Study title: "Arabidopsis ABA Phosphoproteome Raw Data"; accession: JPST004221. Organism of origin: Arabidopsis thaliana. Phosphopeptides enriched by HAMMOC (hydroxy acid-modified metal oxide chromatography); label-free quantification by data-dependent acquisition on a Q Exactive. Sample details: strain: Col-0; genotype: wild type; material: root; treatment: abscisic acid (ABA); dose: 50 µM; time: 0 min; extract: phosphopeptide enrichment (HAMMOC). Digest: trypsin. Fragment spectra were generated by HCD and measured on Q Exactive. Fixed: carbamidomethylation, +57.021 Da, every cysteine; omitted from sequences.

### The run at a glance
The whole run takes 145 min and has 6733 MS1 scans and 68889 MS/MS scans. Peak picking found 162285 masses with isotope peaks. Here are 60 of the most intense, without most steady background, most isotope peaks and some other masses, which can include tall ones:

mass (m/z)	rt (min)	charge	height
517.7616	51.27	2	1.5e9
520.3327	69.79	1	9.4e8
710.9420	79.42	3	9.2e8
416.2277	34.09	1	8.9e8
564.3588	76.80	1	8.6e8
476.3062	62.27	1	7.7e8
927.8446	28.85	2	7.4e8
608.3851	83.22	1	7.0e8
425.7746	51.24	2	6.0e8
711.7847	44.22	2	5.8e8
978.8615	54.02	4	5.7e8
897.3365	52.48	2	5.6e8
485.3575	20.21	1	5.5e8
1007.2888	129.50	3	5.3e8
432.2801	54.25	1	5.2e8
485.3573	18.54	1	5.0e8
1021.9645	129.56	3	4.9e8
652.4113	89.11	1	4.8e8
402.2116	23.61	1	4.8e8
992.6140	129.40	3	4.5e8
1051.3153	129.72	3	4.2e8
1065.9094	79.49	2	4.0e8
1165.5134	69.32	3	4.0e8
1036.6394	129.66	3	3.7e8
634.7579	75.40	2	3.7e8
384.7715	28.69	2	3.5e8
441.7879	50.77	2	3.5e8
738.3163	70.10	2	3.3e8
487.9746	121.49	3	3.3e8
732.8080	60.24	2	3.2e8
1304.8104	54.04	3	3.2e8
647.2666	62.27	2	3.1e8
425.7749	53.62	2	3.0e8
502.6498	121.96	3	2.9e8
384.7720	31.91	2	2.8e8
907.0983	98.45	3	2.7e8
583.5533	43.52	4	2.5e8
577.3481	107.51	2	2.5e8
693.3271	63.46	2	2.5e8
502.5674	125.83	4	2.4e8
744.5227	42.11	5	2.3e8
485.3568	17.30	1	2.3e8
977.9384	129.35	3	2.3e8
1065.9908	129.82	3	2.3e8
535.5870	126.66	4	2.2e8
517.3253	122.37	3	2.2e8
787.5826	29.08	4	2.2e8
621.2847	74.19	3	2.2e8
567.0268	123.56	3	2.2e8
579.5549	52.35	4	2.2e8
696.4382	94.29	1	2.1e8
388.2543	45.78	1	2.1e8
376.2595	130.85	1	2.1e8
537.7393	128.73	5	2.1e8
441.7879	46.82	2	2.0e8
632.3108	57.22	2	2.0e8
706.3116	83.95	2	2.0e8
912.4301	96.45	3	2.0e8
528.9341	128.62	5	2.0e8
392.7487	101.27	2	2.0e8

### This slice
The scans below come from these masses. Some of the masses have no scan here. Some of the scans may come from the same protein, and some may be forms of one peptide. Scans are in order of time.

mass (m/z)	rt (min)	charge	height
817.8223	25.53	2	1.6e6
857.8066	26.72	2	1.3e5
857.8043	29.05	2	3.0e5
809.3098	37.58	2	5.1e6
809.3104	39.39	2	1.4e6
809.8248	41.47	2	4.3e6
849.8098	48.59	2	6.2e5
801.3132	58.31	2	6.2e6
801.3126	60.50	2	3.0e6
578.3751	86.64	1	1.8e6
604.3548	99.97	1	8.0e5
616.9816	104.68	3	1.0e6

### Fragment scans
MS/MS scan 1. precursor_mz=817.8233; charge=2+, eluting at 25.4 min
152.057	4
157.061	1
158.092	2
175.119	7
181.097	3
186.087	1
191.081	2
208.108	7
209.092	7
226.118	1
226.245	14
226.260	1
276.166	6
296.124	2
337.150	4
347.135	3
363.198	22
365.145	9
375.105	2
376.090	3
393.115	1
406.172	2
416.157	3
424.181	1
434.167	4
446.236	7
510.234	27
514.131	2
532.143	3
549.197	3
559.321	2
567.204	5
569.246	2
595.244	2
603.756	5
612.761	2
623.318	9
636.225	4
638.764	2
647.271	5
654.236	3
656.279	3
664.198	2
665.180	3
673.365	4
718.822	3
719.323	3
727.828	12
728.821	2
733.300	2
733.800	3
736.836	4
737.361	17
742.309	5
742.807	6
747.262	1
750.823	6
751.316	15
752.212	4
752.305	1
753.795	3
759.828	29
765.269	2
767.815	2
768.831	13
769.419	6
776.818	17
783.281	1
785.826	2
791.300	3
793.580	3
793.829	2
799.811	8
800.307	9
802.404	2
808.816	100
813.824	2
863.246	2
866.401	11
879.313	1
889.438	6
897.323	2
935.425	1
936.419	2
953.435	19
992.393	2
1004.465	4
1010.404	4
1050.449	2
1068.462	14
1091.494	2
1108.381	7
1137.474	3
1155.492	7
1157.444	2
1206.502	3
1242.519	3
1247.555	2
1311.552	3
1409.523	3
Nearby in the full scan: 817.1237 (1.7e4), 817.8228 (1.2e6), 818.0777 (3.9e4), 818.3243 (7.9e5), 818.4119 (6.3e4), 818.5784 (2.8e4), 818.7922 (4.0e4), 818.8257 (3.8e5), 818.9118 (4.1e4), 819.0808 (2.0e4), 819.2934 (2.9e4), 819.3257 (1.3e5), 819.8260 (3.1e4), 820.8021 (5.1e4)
First choice: QPS[Phospho]SSDSENIM[Oxidation]STR
Posterior probability: 0.90
Runners-up: QPSS[Phospho]SDSENIM[Oxidation]STR, probability 0.05
Localization is not certain.
Explained peaks under the best match: 158.092 -> y1-NH3; 175.119 -> y1; 208.108 -> b2-H2O; 209.092 -> b2-NH3; 226.118 -> b2; 276.166 -> y2; 363.198 -> y3; 375.105 -> b3-H2O; 376.090 -> b3-NH3; 393.115 -> b3; 446.236 -> y4-CH4SO; 510.234 -> y4; 559.321 -> y5-CH4SO; 569.246 -> y10-H2O²⁺; 612.761 -> y11-H2O²⁺; 623.318 -> y5; 656.279 -> y12-H3PO4²⁺; 664.198 -> b6-H2O; 665.180 -> b6-NH3; 673.365 -> y6-CH4SO; 737.361 -> y6; 752.212 -> b7-NH3; 753.795 -> y13²⁺; 768.831 -> precursor-H3PO4²⁺; 785.826 -> precursor-CH4SO²⁺; 800.307 -> b8-H3PO4; 802.404 -> y7-CH4SO; 808.816 -> precursor-H2O²⁺; 866.401 -> y7; 889.438 -> y8-CH4SO; 935.425 -> y8-H2O; 953.435 -> y8; 1004.465 -> y9-CH4SO; 1050.449 -> y9-H2O; 1068.462 -> y9; 1091.494 -> y10-CH4SO; 1108.381 -> b10-NH3; 1137.474 -> y10-H2O; 1155.492 -> y10; 1242.519 -> y11; 1311.552 -> y12-H3PO4; 1409.523 -> y12

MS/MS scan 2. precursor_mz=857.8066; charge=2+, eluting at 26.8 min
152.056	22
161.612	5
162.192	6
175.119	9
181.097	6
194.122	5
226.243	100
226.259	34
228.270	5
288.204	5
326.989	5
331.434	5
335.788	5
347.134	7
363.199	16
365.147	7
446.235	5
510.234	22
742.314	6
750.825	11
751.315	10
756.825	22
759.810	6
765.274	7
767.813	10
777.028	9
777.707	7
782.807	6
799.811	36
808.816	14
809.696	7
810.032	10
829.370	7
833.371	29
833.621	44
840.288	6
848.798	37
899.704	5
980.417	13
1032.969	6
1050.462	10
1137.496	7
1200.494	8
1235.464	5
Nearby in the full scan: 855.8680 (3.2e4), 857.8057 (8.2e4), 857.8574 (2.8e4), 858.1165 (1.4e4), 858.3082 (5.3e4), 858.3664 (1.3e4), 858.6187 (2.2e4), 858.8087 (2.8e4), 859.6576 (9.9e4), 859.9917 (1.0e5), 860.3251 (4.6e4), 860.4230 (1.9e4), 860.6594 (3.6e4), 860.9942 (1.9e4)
First choice: QPS[Phospho]SSDS[Phospho]ENIM[Oxidation]STR
Posterior probability: 0.40
Runners-up: QPSS[Phospho]SDS[Phospho]ENIM[Oxidation]STR, probability 0.30; QPSS[Phospho]S[Phospho]DSENIM[Oxidation]STR, probability 0.10; QPS[Phospho]SS[Phospho]DSENIM[Oxidation]STR, probability 0.05
Localization is not certain.
Explained peaks under the best match: 175.119 -> y1; 363.199 -> y3; 446.235 -> y4-CH4SO; 510.234 -> y4; 808.816 -> precursor-H3PO4²⁺; 848.798 -> precursor-H2O²⁺; 1050.462 -> y9-H3PO4; 1137.496 -> y10-H3PO4; 1235.464 -> y10

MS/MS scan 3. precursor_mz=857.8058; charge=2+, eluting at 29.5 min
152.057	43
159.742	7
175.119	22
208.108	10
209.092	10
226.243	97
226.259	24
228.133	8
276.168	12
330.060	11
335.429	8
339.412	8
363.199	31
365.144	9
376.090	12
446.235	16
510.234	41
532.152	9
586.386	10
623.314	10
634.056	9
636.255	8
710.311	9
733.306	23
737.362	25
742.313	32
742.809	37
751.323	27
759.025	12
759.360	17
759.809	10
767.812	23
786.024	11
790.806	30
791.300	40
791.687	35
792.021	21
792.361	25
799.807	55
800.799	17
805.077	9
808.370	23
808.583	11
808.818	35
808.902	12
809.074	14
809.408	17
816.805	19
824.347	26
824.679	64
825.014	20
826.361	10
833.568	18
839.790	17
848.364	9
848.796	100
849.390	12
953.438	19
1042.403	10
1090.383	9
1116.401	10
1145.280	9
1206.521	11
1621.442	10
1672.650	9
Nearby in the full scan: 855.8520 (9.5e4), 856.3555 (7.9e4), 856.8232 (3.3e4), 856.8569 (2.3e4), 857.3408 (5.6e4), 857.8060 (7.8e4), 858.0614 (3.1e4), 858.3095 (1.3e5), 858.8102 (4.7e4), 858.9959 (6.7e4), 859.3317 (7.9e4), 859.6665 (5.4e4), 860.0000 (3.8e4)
First choice: QPS[Phospho]SS[Phospho]DSENIM[Oxidation]STR
Posterior probability: 0.35
Runners-up: QPS[Phospho]S[Phospho]SDSENIM[Oxidation]STR, probability 0.30; QPSS[Phospho]S[Phospho]DSENIM[Oxidation]STR, probability 0.30
Localization is not certain.
Explained peaks under the best match: 175.119 -> y1; 208.108 -> b2-H2O; 209.092 -> b2-NH3; 276.168 -> y2; 363.199 -> y3; 376.090 -> b3-NH3; 446.235 -> y4-CH4SO; 510.234 -> y4; 623.314 -> y5; 737.362 -> y6; 808.818 -> precursor-H3PO4²⁺; 848.796 -> precursor-H2O²⁺; 953.438 -> y8

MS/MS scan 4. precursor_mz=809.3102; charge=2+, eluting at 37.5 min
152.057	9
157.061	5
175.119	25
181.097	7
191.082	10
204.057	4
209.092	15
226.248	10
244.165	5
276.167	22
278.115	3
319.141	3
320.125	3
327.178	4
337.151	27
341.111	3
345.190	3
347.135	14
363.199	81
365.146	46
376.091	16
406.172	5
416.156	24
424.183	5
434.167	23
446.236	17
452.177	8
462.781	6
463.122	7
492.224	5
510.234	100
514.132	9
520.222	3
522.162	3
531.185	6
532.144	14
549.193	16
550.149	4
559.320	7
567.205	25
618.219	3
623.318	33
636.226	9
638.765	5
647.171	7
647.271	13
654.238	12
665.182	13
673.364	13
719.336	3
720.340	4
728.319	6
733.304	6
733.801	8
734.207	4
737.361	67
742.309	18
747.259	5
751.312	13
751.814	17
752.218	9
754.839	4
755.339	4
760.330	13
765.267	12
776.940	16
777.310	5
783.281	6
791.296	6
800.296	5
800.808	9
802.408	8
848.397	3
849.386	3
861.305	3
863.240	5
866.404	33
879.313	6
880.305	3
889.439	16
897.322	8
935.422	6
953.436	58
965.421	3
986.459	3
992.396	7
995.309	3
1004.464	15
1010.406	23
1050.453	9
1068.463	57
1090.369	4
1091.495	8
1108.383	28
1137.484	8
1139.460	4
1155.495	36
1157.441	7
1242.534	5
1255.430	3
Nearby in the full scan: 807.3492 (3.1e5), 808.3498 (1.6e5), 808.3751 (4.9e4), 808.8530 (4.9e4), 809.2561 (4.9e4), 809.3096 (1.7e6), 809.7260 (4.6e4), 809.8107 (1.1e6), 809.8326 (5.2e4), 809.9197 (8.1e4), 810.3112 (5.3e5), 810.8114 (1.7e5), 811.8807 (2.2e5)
Against scan 1, the neutral mass is about 17.03 Da lighter. Shared peaks include scan 1's y4, y5, y6, y7, y8, y9, y10 and y11. Moved by the same mass: that scan's b2 to 209.092, b3 to 376.091.
First choice: [Gln->pyro-Glu]-QPS[Phospho]SSDSENIM[Oxidation]STR
Posterior probability: 0.99
Explained peaks: 175.119 -> y1; 181.097 -> a2; 191.082 -> b2-H2O; 209.092 -> b2; 276.167 -> y2; 278.115 -> b3-H3PO4; 345.190 -> y3-H2O; 363.199 -> y3; 365.146 -> b4-H3PO4; 376.091 -> b3; 446.236 -> y4-CH4SO; 452.177 -> b5-H3PO4; 463.122 -> b4; 492.224 -> y4-H2O; 510.234 -> y4; 522.162 -> a5; 532.144 -> b5-H2O; 550.149 -> b5; 559.320 -> y5-CH4SO; 567.205 -> b6-H3PO4; 623.318 -> y5; 647.171 -> b6-H2O; 654.238 -> b7-H3PO4; 665.182 -> b6; 673.364 -> y6-CH4SO; 720.340 -> y6-NH3; 734.207 -> b7-H2O; 737.361 -> y6; 752.218 -> b7; 777.310 -> precursor-CH4SO²⁺; 783.281 -> b8-H3PO4; 802.408 -> y7-CH4SO; 848.397 -> y7-H2O; 863.240 -> b8-H2O; 866.404 -> y7; 889.439 -> y8-CH4SO; 897.322 -> b9-H3PO4; 935.422 -> y8-H2O; 953.436 -> y8; 995.309 -> b9; 1004.464 -> y9-CH4SO; 1010.406 -> b10-H3PO4; 1050.453 -> y9-H2O; 1068.463 -> y9; 1090.369 -> b10-H2O; 1091.495 -> y10-CH4SO; 1108.383 -> b10; 1137.484 -> y10-H2O; 1155.495 -> y10; 1157.441 -> b11-H3PO4; 1242.534 -> y11; 1255.430 -> b11

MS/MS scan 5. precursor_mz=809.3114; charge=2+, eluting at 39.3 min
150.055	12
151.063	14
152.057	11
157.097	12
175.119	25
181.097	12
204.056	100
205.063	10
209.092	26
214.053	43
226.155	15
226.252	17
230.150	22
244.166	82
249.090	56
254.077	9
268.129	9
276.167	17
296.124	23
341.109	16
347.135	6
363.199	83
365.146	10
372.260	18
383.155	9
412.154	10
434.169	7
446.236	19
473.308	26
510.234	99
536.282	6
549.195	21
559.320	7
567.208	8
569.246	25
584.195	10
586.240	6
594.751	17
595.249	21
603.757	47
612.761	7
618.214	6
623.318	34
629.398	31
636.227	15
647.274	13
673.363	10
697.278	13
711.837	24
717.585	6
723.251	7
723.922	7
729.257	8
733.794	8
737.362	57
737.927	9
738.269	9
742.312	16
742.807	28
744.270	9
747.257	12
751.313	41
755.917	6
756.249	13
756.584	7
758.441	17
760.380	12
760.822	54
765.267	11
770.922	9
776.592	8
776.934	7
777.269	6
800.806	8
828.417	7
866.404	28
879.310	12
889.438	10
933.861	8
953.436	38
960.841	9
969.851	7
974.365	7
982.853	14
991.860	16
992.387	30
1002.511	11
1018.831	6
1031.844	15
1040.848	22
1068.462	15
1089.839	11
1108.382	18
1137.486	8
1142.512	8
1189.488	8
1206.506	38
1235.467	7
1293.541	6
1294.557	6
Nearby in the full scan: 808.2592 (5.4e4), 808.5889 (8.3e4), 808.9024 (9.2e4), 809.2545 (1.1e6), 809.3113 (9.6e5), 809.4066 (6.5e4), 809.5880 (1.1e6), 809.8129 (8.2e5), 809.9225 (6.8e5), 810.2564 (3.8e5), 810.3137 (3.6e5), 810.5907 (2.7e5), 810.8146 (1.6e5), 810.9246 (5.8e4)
Same precursor as scan 4, but 2 min later. A modification may sit on another residue here, which would move the fragments between the two sites. Recurring here: that scan's y2, y3, y4, y5, y6, y7, y8 and y9.
First choice: [Gln->pyro-Glu]-QPSSS[Phospho]DSENIM[Oxidation]STR
Posterior probability: 0.99
Explained peaks: 175.119 -> y1; 181.097 -> a2; 209.092 -> b2; 268.129 -> a3; 276.167 -> y2; 296.124 -> b3; 363.199 -> y3; 365.146 -> b4-H2O; 383.155 -> b4; 446.236 -> y4-CH4SO; 510.234 -> y4; 559.320 -> y5-CH4SO; 567.208 -> b6-H3PO4; 569.246 -> y10-H3PO4²⁺; 612.761 -> y11-H3PO4²⁺; 623.318 -> y5; 673.363 -> y6-CH4SO; 737.362 -> y6; 866.404 -> y7; 889.438 -> y8-CH4SO; 953.436 -> y8; 1068.462 -> y9; 1108.382 -> b10; 1137.486 -> y10-H3PO4; 1235.467 -> y10

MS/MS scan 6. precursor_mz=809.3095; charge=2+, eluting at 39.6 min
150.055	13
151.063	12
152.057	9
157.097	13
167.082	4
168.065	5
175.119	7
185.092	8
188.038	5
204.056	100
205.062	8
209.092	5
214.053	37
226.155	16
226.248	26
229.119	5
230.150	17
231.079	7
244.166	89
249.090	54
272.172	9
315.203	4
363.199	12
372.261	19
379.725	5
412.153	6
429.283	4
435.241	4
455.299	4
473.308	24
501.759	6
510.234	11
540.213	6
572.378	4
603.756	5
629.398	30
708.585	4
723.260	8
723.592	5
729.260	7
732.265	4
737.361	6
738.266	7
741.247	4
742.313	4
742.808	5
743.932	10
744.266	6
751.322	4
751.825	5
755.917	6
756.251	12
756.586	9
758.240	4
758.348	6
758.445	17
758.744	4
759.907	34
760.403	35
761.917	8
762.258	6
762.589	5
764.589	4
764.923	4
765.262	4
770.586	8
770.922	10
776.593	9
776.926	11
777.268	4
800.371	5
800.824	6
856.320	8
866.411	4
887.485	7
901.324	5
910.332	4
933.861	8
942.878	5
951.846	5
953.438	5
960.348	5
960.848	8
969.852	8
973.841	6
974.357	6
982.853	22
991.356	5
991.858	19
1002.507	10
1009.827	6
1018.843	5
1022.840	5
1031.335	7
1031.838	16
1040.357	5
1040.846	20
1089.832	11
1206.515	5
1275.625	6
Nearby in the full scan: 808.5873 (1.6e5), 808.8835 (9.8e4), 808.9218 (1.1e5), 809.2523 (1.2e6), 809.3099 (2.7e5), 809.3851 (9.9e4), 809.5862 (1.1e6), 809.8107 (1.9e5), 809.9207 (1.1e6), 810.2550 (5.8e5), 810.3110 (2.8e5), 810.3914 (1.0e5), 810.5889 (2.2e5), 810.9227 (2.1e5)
First choice: [Gln->pyro-Glu]-QPSSS[Phospho]DSENIM[Oxidation]STR
Posterior probability: 0.40
Runners-up: [Gln->pyro-Glu]-QPSS[Phospho]SDSENIM[Oxidation]STR, probability 0.25; [Gln->pyro-Glu]-QPS[Phospho]SSDSENIM[Oxidation]STR, probability 0.20
Localization is not certain.
Explained peaks under the best match: 175.119 -> y1; 209.092 -> b2; 363.199 -> y3; 510.234 -> y4; 737.361 -> y6; 866.411 -> y7; 953.438 -> y8

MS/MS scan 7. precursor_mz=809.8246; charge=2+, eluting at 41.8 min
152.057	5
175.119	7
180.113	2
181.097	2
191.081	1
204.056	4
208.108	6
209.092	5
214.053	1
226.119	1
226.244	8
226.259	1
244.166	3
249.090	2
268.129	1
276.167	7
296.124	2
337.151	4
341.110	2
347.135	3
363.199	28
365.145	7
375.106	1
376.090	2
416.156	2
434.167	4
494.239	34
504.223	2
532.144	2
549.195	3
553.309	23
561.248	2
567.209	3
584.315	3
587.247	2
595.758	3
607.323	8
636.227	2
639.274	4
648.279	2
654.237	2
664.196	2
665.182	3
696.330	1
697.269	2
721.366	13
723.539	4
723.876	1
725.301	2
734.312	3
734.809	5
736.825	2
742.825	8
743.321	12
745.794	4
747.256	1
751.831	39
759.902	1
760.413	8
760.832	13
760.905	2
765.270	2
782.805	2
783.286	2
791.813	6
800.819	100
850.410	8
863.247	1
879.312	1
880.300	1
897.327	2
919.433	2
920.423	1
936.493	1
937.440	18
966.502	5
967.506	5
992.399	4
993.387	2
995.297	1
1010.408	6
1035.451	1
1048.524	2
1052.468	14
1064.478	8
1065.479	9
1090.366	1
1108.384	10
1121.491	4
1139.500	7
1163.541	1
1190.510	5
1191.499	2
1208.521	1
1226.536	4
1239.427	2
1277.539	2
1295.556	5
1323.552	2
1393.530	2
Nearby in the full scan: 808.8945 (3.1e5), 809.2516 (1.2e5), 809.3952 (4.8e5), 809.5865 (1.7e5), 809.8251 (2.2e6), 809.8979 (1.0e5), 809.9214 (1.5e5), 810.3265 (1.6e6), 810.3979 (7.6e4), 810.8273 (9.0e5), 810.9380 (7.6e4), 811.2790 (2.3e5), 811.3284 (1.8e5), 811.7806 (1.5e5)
Compared with scan 1, the neutral mass is about 16.00 Da lighter. Shared peaks include that scan's b2, y1, y2 and y3. Moved by the same mass: that scan's y4 to 494.239, y5 to 607.323, y6 to 721.366, y7 to 850.410, y8 to 937.440.
First choice: QPS[Phospho]SSDSENIMSTR
Posterior probability: 0.90
Runners-up: QPSS[Phospho]SDSENIMSTR, probability 0.05
Localization is not certain.
Explained peaks under the best match: 175.119 -> y1; 208.108 -> b2-H2O; 209.092 -> b2-NH3; 226.119 -> b2; 276.167 -> y2; 363.199 -> y3; 375.106 -> b3-H2O; 376.090 -> b3-NH3; 494.239 -> y4; 561.248 -> y10-H2O²⁺; 607.323 -> y5; 648.279 -> y12-H3PO4²⁺; 664.196 -> b6-H2O; 665.182 -> b6-NH3; 697.269 -> y12²⁺; 721.366 -> y6; 745.794 -> y13²⁺; 760.832 -> precursor-H3PO4²⁺; 800.819 -> precursor-H2O²⁺; 850.410 -> y7; 919.433 -> y8-H2O; 920.423 -> y8-NH3; 937.440 -> y8; 995.297 -> b9-NH3; 1052.468 -> y9; 1108.384 -> b10-NH3; 1121.491 -> y10-H2O; 1139.500 -> y10; 1208.521 -> y11-H2O; 1226.536 -> y11; 1239.427 -> b11-NH3; 1295.556 -> y12-H3PO4; 1393.530 -> y12

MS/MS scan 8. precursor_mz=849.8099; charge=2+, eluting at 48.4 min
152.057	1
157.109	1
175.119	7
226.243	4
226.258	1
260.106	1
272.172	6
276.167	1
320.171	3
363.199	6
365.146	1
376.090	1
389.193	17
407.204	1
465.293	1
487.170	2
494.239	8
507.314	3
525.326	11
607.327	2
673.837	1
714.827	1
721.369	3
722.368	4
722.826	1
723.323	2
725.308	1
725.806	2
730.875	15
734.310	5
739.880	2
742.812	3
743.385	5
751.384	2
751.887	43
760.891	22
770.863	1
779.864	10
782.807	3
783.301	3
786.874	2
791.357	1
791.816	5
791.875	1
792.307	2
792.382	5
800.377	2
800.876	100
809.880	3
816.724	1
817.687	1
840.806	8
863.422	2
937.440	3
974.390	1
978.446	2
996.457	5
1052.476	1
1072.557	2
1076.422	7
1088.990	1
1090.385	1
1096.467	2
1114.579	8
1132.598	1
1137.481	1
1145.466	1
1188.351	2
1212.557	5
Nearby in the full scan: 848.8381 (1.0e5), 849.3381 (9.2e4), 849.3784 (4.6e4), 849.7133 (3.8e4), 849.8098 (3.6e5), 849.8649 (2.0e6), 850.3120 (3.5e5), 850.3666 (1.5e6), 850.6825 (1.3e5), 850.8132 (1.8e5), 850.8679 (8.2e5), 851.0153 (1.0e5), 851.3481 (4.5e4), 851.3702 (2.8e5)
First choice: QPS[Phospho]S[Phospho]SDSENIMSTR
Posterior probability: 0.35
Runners-up: QPS[Phospho]SS[Phospho]DSENIMSTR, probability 0.35; QPSS[Phospho]S[Phospho]DSENIMSTR, probability 0.15
Localization is not certain.
Explained peaks under the best match: 157.109 -> y1-H2O; 175.119 -> y1; 276.167 -> y2; 363.199 -> y3; 376.090 -> b3-NH3; 494.239 -> y4; 607.327 -> y5; 721.369 -> y6; 840.806 -> precursor-H2O²⁺; 937.440 -> y8; 1052.476 -> y9; 1188.351 -> b10-NH3

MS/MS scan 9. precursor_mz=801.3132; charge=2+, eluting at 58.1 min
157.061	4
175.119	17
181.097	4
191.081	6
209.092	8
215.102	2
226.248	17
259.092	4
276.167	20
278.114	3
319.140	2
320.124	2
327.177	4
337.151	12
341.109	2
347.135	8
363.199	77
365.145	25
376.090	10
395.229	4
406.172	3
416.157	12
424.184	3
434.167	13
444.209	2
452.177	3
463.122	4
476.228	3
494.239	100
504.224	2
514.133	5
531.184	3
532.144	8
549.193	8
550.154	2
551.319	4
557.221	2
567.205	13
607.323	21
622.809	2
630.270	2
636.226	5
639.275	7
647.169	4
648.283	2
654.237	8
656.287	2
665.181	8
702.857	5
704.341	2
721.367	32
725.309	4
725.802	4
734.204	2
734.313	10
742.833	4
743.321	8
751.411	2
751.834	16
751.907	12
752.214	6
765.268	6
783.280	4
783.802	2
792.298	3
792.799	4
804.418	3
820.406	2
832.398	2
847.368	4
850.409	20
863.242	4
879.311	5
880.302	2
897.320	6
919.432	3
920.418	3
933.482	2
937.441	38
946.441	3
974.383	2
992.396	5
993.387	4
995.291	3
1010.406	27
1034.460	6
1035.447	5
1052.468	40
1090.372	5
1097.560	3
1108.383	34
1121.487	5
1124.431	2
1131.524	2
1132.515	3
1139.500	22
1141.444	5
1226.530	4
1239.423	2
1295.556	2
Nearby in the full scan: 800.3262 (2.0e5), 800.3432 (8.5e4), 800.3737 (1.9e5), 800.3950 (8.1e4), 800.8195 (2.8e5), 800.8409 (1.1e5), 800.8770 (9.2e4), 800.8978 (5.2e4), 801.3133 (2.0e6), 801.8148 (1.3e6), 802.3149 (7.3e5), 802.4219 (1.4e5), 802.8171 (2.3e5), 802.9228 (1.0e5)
Relative to scan 4, this peptide measures about 15.99 Da lighter. Shared peaks include scan 4's b5, b6, b7, b9, b10, y1, y2 and y3. Shifted by that mass: that scan's b11 to 1239.423, y4 to 494.239, y5 to 607.323, y6 to 721.367, y7 to 850.409.
First choice: [Gln->pyro-Glu]-QPS[Phospho]SSDSENIMSTR
Posterior probability: 0.99
Explained peaks: 175.119 -> y1; 181.097 -> a2; 191.081 -> b2-H2O; 209.092 -> b2; 276.167 -> y2; 278.114 -> b3-H3PO4; 363.199 -> y3; 365.145 -> b4-H3PO4; 376.090 -> b3; 444.209 -> int(SENI); 452.177 -> b5-H3PO4; 463.122 -> b4; 476.228 -> y4-H2O; 494.239 -> y4; 532.144 -> b5-H2O; 550.154 -> b5; 567.205 -> b6-H3PO4; 607.323 -> y5; 647.169 -> b6-H2O; 648.283 -> y12-H3PO4²⁺; 654.237 -> b7-H3PO4; 665.181 -> b6; 704.341 -> y6-NH3; 721.367 -> y6; 734.204 -> b7-H2O; 752.214 -> b7; 783.280 -> b8-H3PO4; 792.799 -> precursor-NH3²⁺; 832.398 -> y7-H2O; 850.409 -> y7; 863.242 -> b8-H2O; 897.320 -> b9-H3PO4; 919.432 -> y8-H2O; 920.418 -> y8-NH3; 937.441 -> y8; 995.291 -> b9; 1010.406 -> b10-H3PO4; 1034.460 -> y9-H2O; 1035.447 -> y9-NH3; 1052.468 -> y9; 1090.372 -> b10-H2O; 1108.383 -> b10; 1121.487 -> y10-H2O; 1139.500 -> y10; 1141.444 -> b11-H3PO4; 1226.530 -> y11; 1239.423 -> b11; 1295.556 -> y12-H3PO4

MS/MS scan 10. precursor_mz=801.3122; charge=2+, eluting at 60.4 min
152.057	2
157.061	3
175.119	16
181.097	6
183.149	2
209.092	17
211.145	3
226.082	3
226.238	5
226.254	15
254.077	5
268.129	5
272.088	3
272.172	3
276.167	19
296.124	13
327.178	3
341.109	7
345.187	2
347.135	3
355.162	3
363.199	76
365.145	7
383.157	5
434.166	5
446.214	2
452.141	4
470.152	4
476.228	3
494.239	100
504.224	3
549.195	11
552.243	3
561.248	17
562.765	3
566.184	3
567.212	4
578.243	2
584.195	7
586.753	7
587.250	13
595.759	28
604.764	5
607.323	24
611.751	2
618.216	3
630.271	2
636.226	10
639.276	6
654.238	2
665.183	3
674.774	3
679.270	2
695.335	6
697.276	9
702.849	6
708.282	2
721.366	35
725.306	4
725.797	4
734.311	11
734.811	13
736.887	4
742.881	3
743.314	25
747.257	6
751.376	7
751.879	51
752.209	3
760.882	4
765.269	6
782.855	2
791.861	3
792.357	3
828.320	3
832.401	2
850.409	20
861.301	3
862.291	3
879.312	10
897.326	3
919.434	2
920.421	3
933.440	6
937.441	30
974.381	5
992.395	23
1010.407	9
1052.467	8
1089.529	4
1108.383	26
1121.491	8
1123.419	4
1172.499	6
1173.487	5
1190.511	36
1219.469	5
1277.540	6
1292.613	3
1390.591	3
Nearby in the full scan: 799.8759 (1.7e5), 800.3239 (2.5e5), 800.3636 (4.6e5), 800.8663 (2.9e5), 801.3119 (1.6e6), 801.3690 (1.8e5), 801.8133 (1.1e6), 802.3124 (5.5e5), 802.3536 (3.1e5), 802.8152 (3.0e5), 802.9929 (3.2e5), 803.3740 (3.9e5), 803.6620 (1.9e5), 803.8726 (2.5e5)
The same precursor as scan 9, but 2 min later. A modification may sit on another residue here, which would move the fragments between the two sites. Recurring here: that scan's y2, y3, y4, y5, y6, y7, y8 and y9.
First choice: [Gln->pyro-Glu]-QPSSS[Phospho]DSENIMSTR
Posterior probability: 0.99
Explained peaks: 175.119 -> y1; 181.097 -> a2; 209.092 -> b2; 268.129 -> a3; 276.167 -> y2; 296.124 -> b3; 345.187 -> y3-H2O; 355.162 -> a4; 363.199 -> y3; 365.145 -> b4-H2O; 383.157 -> b4; 476.228 -> y4-H2O; 494.239 -> y4; 561.248 -> y10-H3PO4²⁺; 604.764 -> y11-H3PO4²⁺; 607.323 -> y5; 654.238 -> b7-H3PO4; 665.183 -> b6; 721.366 -> y6; 752.209 -> b7; 832.401 -> y7-H2O; 850.409 -> y7; 897.326 -> b9-H3PO4; 919.434 -> y8-H2O; 920.421 -> y8-NH3; 937.441 -> y8; 1010.407 -> b10-H3PO4; 1052.467 -> y9; 1108.383 -> b10; 1121.491 -> y10-H3PO4; 1219.469 -> y10

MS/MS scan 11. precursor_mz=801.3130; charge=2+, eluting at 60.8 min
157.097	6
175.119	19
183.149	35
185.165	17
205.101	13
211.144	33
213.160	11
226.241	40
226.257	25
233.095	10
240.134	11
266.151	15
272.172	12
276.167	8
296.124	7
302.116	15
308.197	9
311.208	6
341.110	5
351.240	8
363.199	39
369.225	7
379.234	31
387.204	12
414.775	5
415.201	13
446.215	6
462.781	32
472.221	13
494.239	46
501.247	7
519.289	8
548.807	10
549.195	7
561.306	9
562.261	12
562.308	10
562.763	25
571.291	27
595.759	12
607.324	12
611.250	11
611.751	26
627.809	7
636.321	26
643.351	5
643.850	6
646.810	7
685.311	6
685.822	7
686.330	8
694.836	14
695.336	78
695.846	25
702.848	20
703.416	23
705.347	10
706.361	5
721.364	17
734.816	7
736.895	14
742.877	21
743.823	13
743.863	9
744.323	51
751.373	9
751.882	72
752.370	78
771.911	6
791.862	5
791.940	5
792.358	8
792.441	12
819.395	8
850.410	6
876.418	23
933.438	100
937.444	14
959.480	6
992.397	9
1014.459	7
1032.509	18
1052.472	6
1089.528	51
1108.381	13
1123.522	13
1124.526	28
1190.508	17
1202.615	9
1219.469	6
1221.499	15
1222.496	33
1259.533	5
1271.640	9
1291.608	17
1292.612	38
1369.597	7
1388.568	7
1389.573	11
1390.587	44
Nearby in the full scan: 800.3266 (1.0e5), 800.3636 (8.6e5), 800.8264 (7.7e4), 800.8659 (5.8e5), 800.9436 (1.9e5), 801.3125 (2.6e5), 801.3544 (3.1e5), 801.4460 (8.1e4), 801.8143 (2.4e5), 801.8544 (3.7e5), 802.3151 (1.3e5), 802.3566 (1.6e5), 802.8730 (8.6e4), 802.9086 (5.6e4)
Same precursor as scan 9, but 3 min later. A modification may sit on another residue here, which would move the fragments between the two sites. Recurring here: that scan's y2, y3, y4, y5, y6, y7, y8 and y9.
First choice: [Gln->pyro-Glu]-QPSSS[Phospho]DSENIMSTR
Posterior probability: 0.80
Runners-up: [Gln->pyro-Glu]-QPSS[Phospho]SDSENIMSTR, probability 0.10
Localization is not certain.
Explained peaks under the best match: 175.119 -> y1; 276.167 -> y2; 296.124 -> b3; 363.199 -> y3; 494.239 -> y4; 607.324 -> y5; 721.364 -> y6; 850.410 -> y7; 937.444 -> y8; 1052.472 -> y9; 1108.381 -> b10; 1219.469 -> y10

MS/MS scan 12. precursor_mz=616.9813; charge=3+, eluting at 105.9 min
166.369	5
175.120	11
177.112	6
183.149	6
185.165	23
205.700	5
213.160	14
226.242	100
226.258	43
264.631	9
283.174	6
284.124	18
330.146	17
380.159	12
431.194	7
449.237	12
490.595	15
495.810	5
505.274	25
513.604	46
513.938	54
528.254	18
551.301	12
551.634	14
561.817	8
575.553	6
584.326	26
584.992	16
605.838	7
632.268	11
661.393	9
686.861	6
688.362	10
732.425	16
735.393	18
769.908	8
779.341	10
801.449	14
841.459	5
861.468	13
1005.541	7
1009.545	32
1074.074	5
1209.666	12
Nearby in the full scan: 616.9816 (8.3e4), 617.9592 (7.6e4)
First choice: VLS[Phospho]PYSLPASLLHSER
Posterior probability: 0.99
Explained peaks: 175.120 -> y1; 185.165 -> a2; 213.160 -> b2; 264.631 -> y4²⁺; 380.159 -> b3; 490.595 -> y13³⁺; 505.274 -> y9²⁺; 528.254 -> y4; 561.817 -> y10²⁺; 584.326 -> precursor-H3PO4³⁺; 686.861 -> y12²⁺; 735.393 -> y13²⁺; 769.908 -> y14-H3PO4²⁺; 841.459 -> y7; 1009.545 -> y9; 1209.666 -> y11

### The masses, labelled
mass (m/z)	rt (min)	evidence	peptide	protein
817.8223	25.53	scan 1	QPS[Phospho]SSDSENIM[Oxidation]STR (site uncertain)	Putative extensin (Q9ZNU3)
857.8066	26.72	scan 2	QPS[Phospho]SSDS[Phospho]ENIM[Oxidation]STR (site uncertain)	Putative extensin (Q9ZNU3)
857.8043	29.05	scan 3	QPS[Phospho]SS[Phospho]DSENIM[Oxidation]STR (site uncertain)	Putative extensin (Q9ZNU3)
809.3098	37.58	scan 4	[Gln->pyro-Glu]-QPS[Phospho]SSDSENIM[Oxidation]STR	Putative extensin (Q9ZNU3)
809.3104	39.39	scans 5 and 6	[Gln->pyro-Glu]-QPSSS[Phospho]DSENIM[Oxidation]STR	Putative extensin (Q9ZNU3)
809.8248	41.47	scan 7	QPS[Phospho]SSDSENIMSTR (site uncertain)	Putative extensin (Q9ZNU3)
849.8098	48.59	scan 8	QPS[Phospho]S[Phospho]SDSENIMSTR (site uncertain)	Putative extensin (Q9ZNU3)
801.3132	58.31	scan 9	[Gln->pyro-Glu]-QPS[Phospho]SSDSENIMSTR	Putative extensin (Q9ZNU3)
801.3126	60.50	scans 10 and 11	[Gln->pyro-Glu]-QPSSS[Phospho]DSENIMSTR	Putative extensin (Q9ZNU3)
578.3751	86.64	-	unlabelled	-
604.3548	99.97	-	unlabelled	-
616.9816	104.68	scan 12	VLS[Phospho]PYSLPASLLHSER	Putative extensin (Q9ZNU3)

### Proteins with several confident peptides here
- Scans 1, 2, 3, 4, 5, 6, 7, 8, 9, 10, 11 and 12: 2 peptides of Putative extensin (At2g46630, Q9ZNU3). These scans cover residues 176-191 and 250-263 of its 394 residues.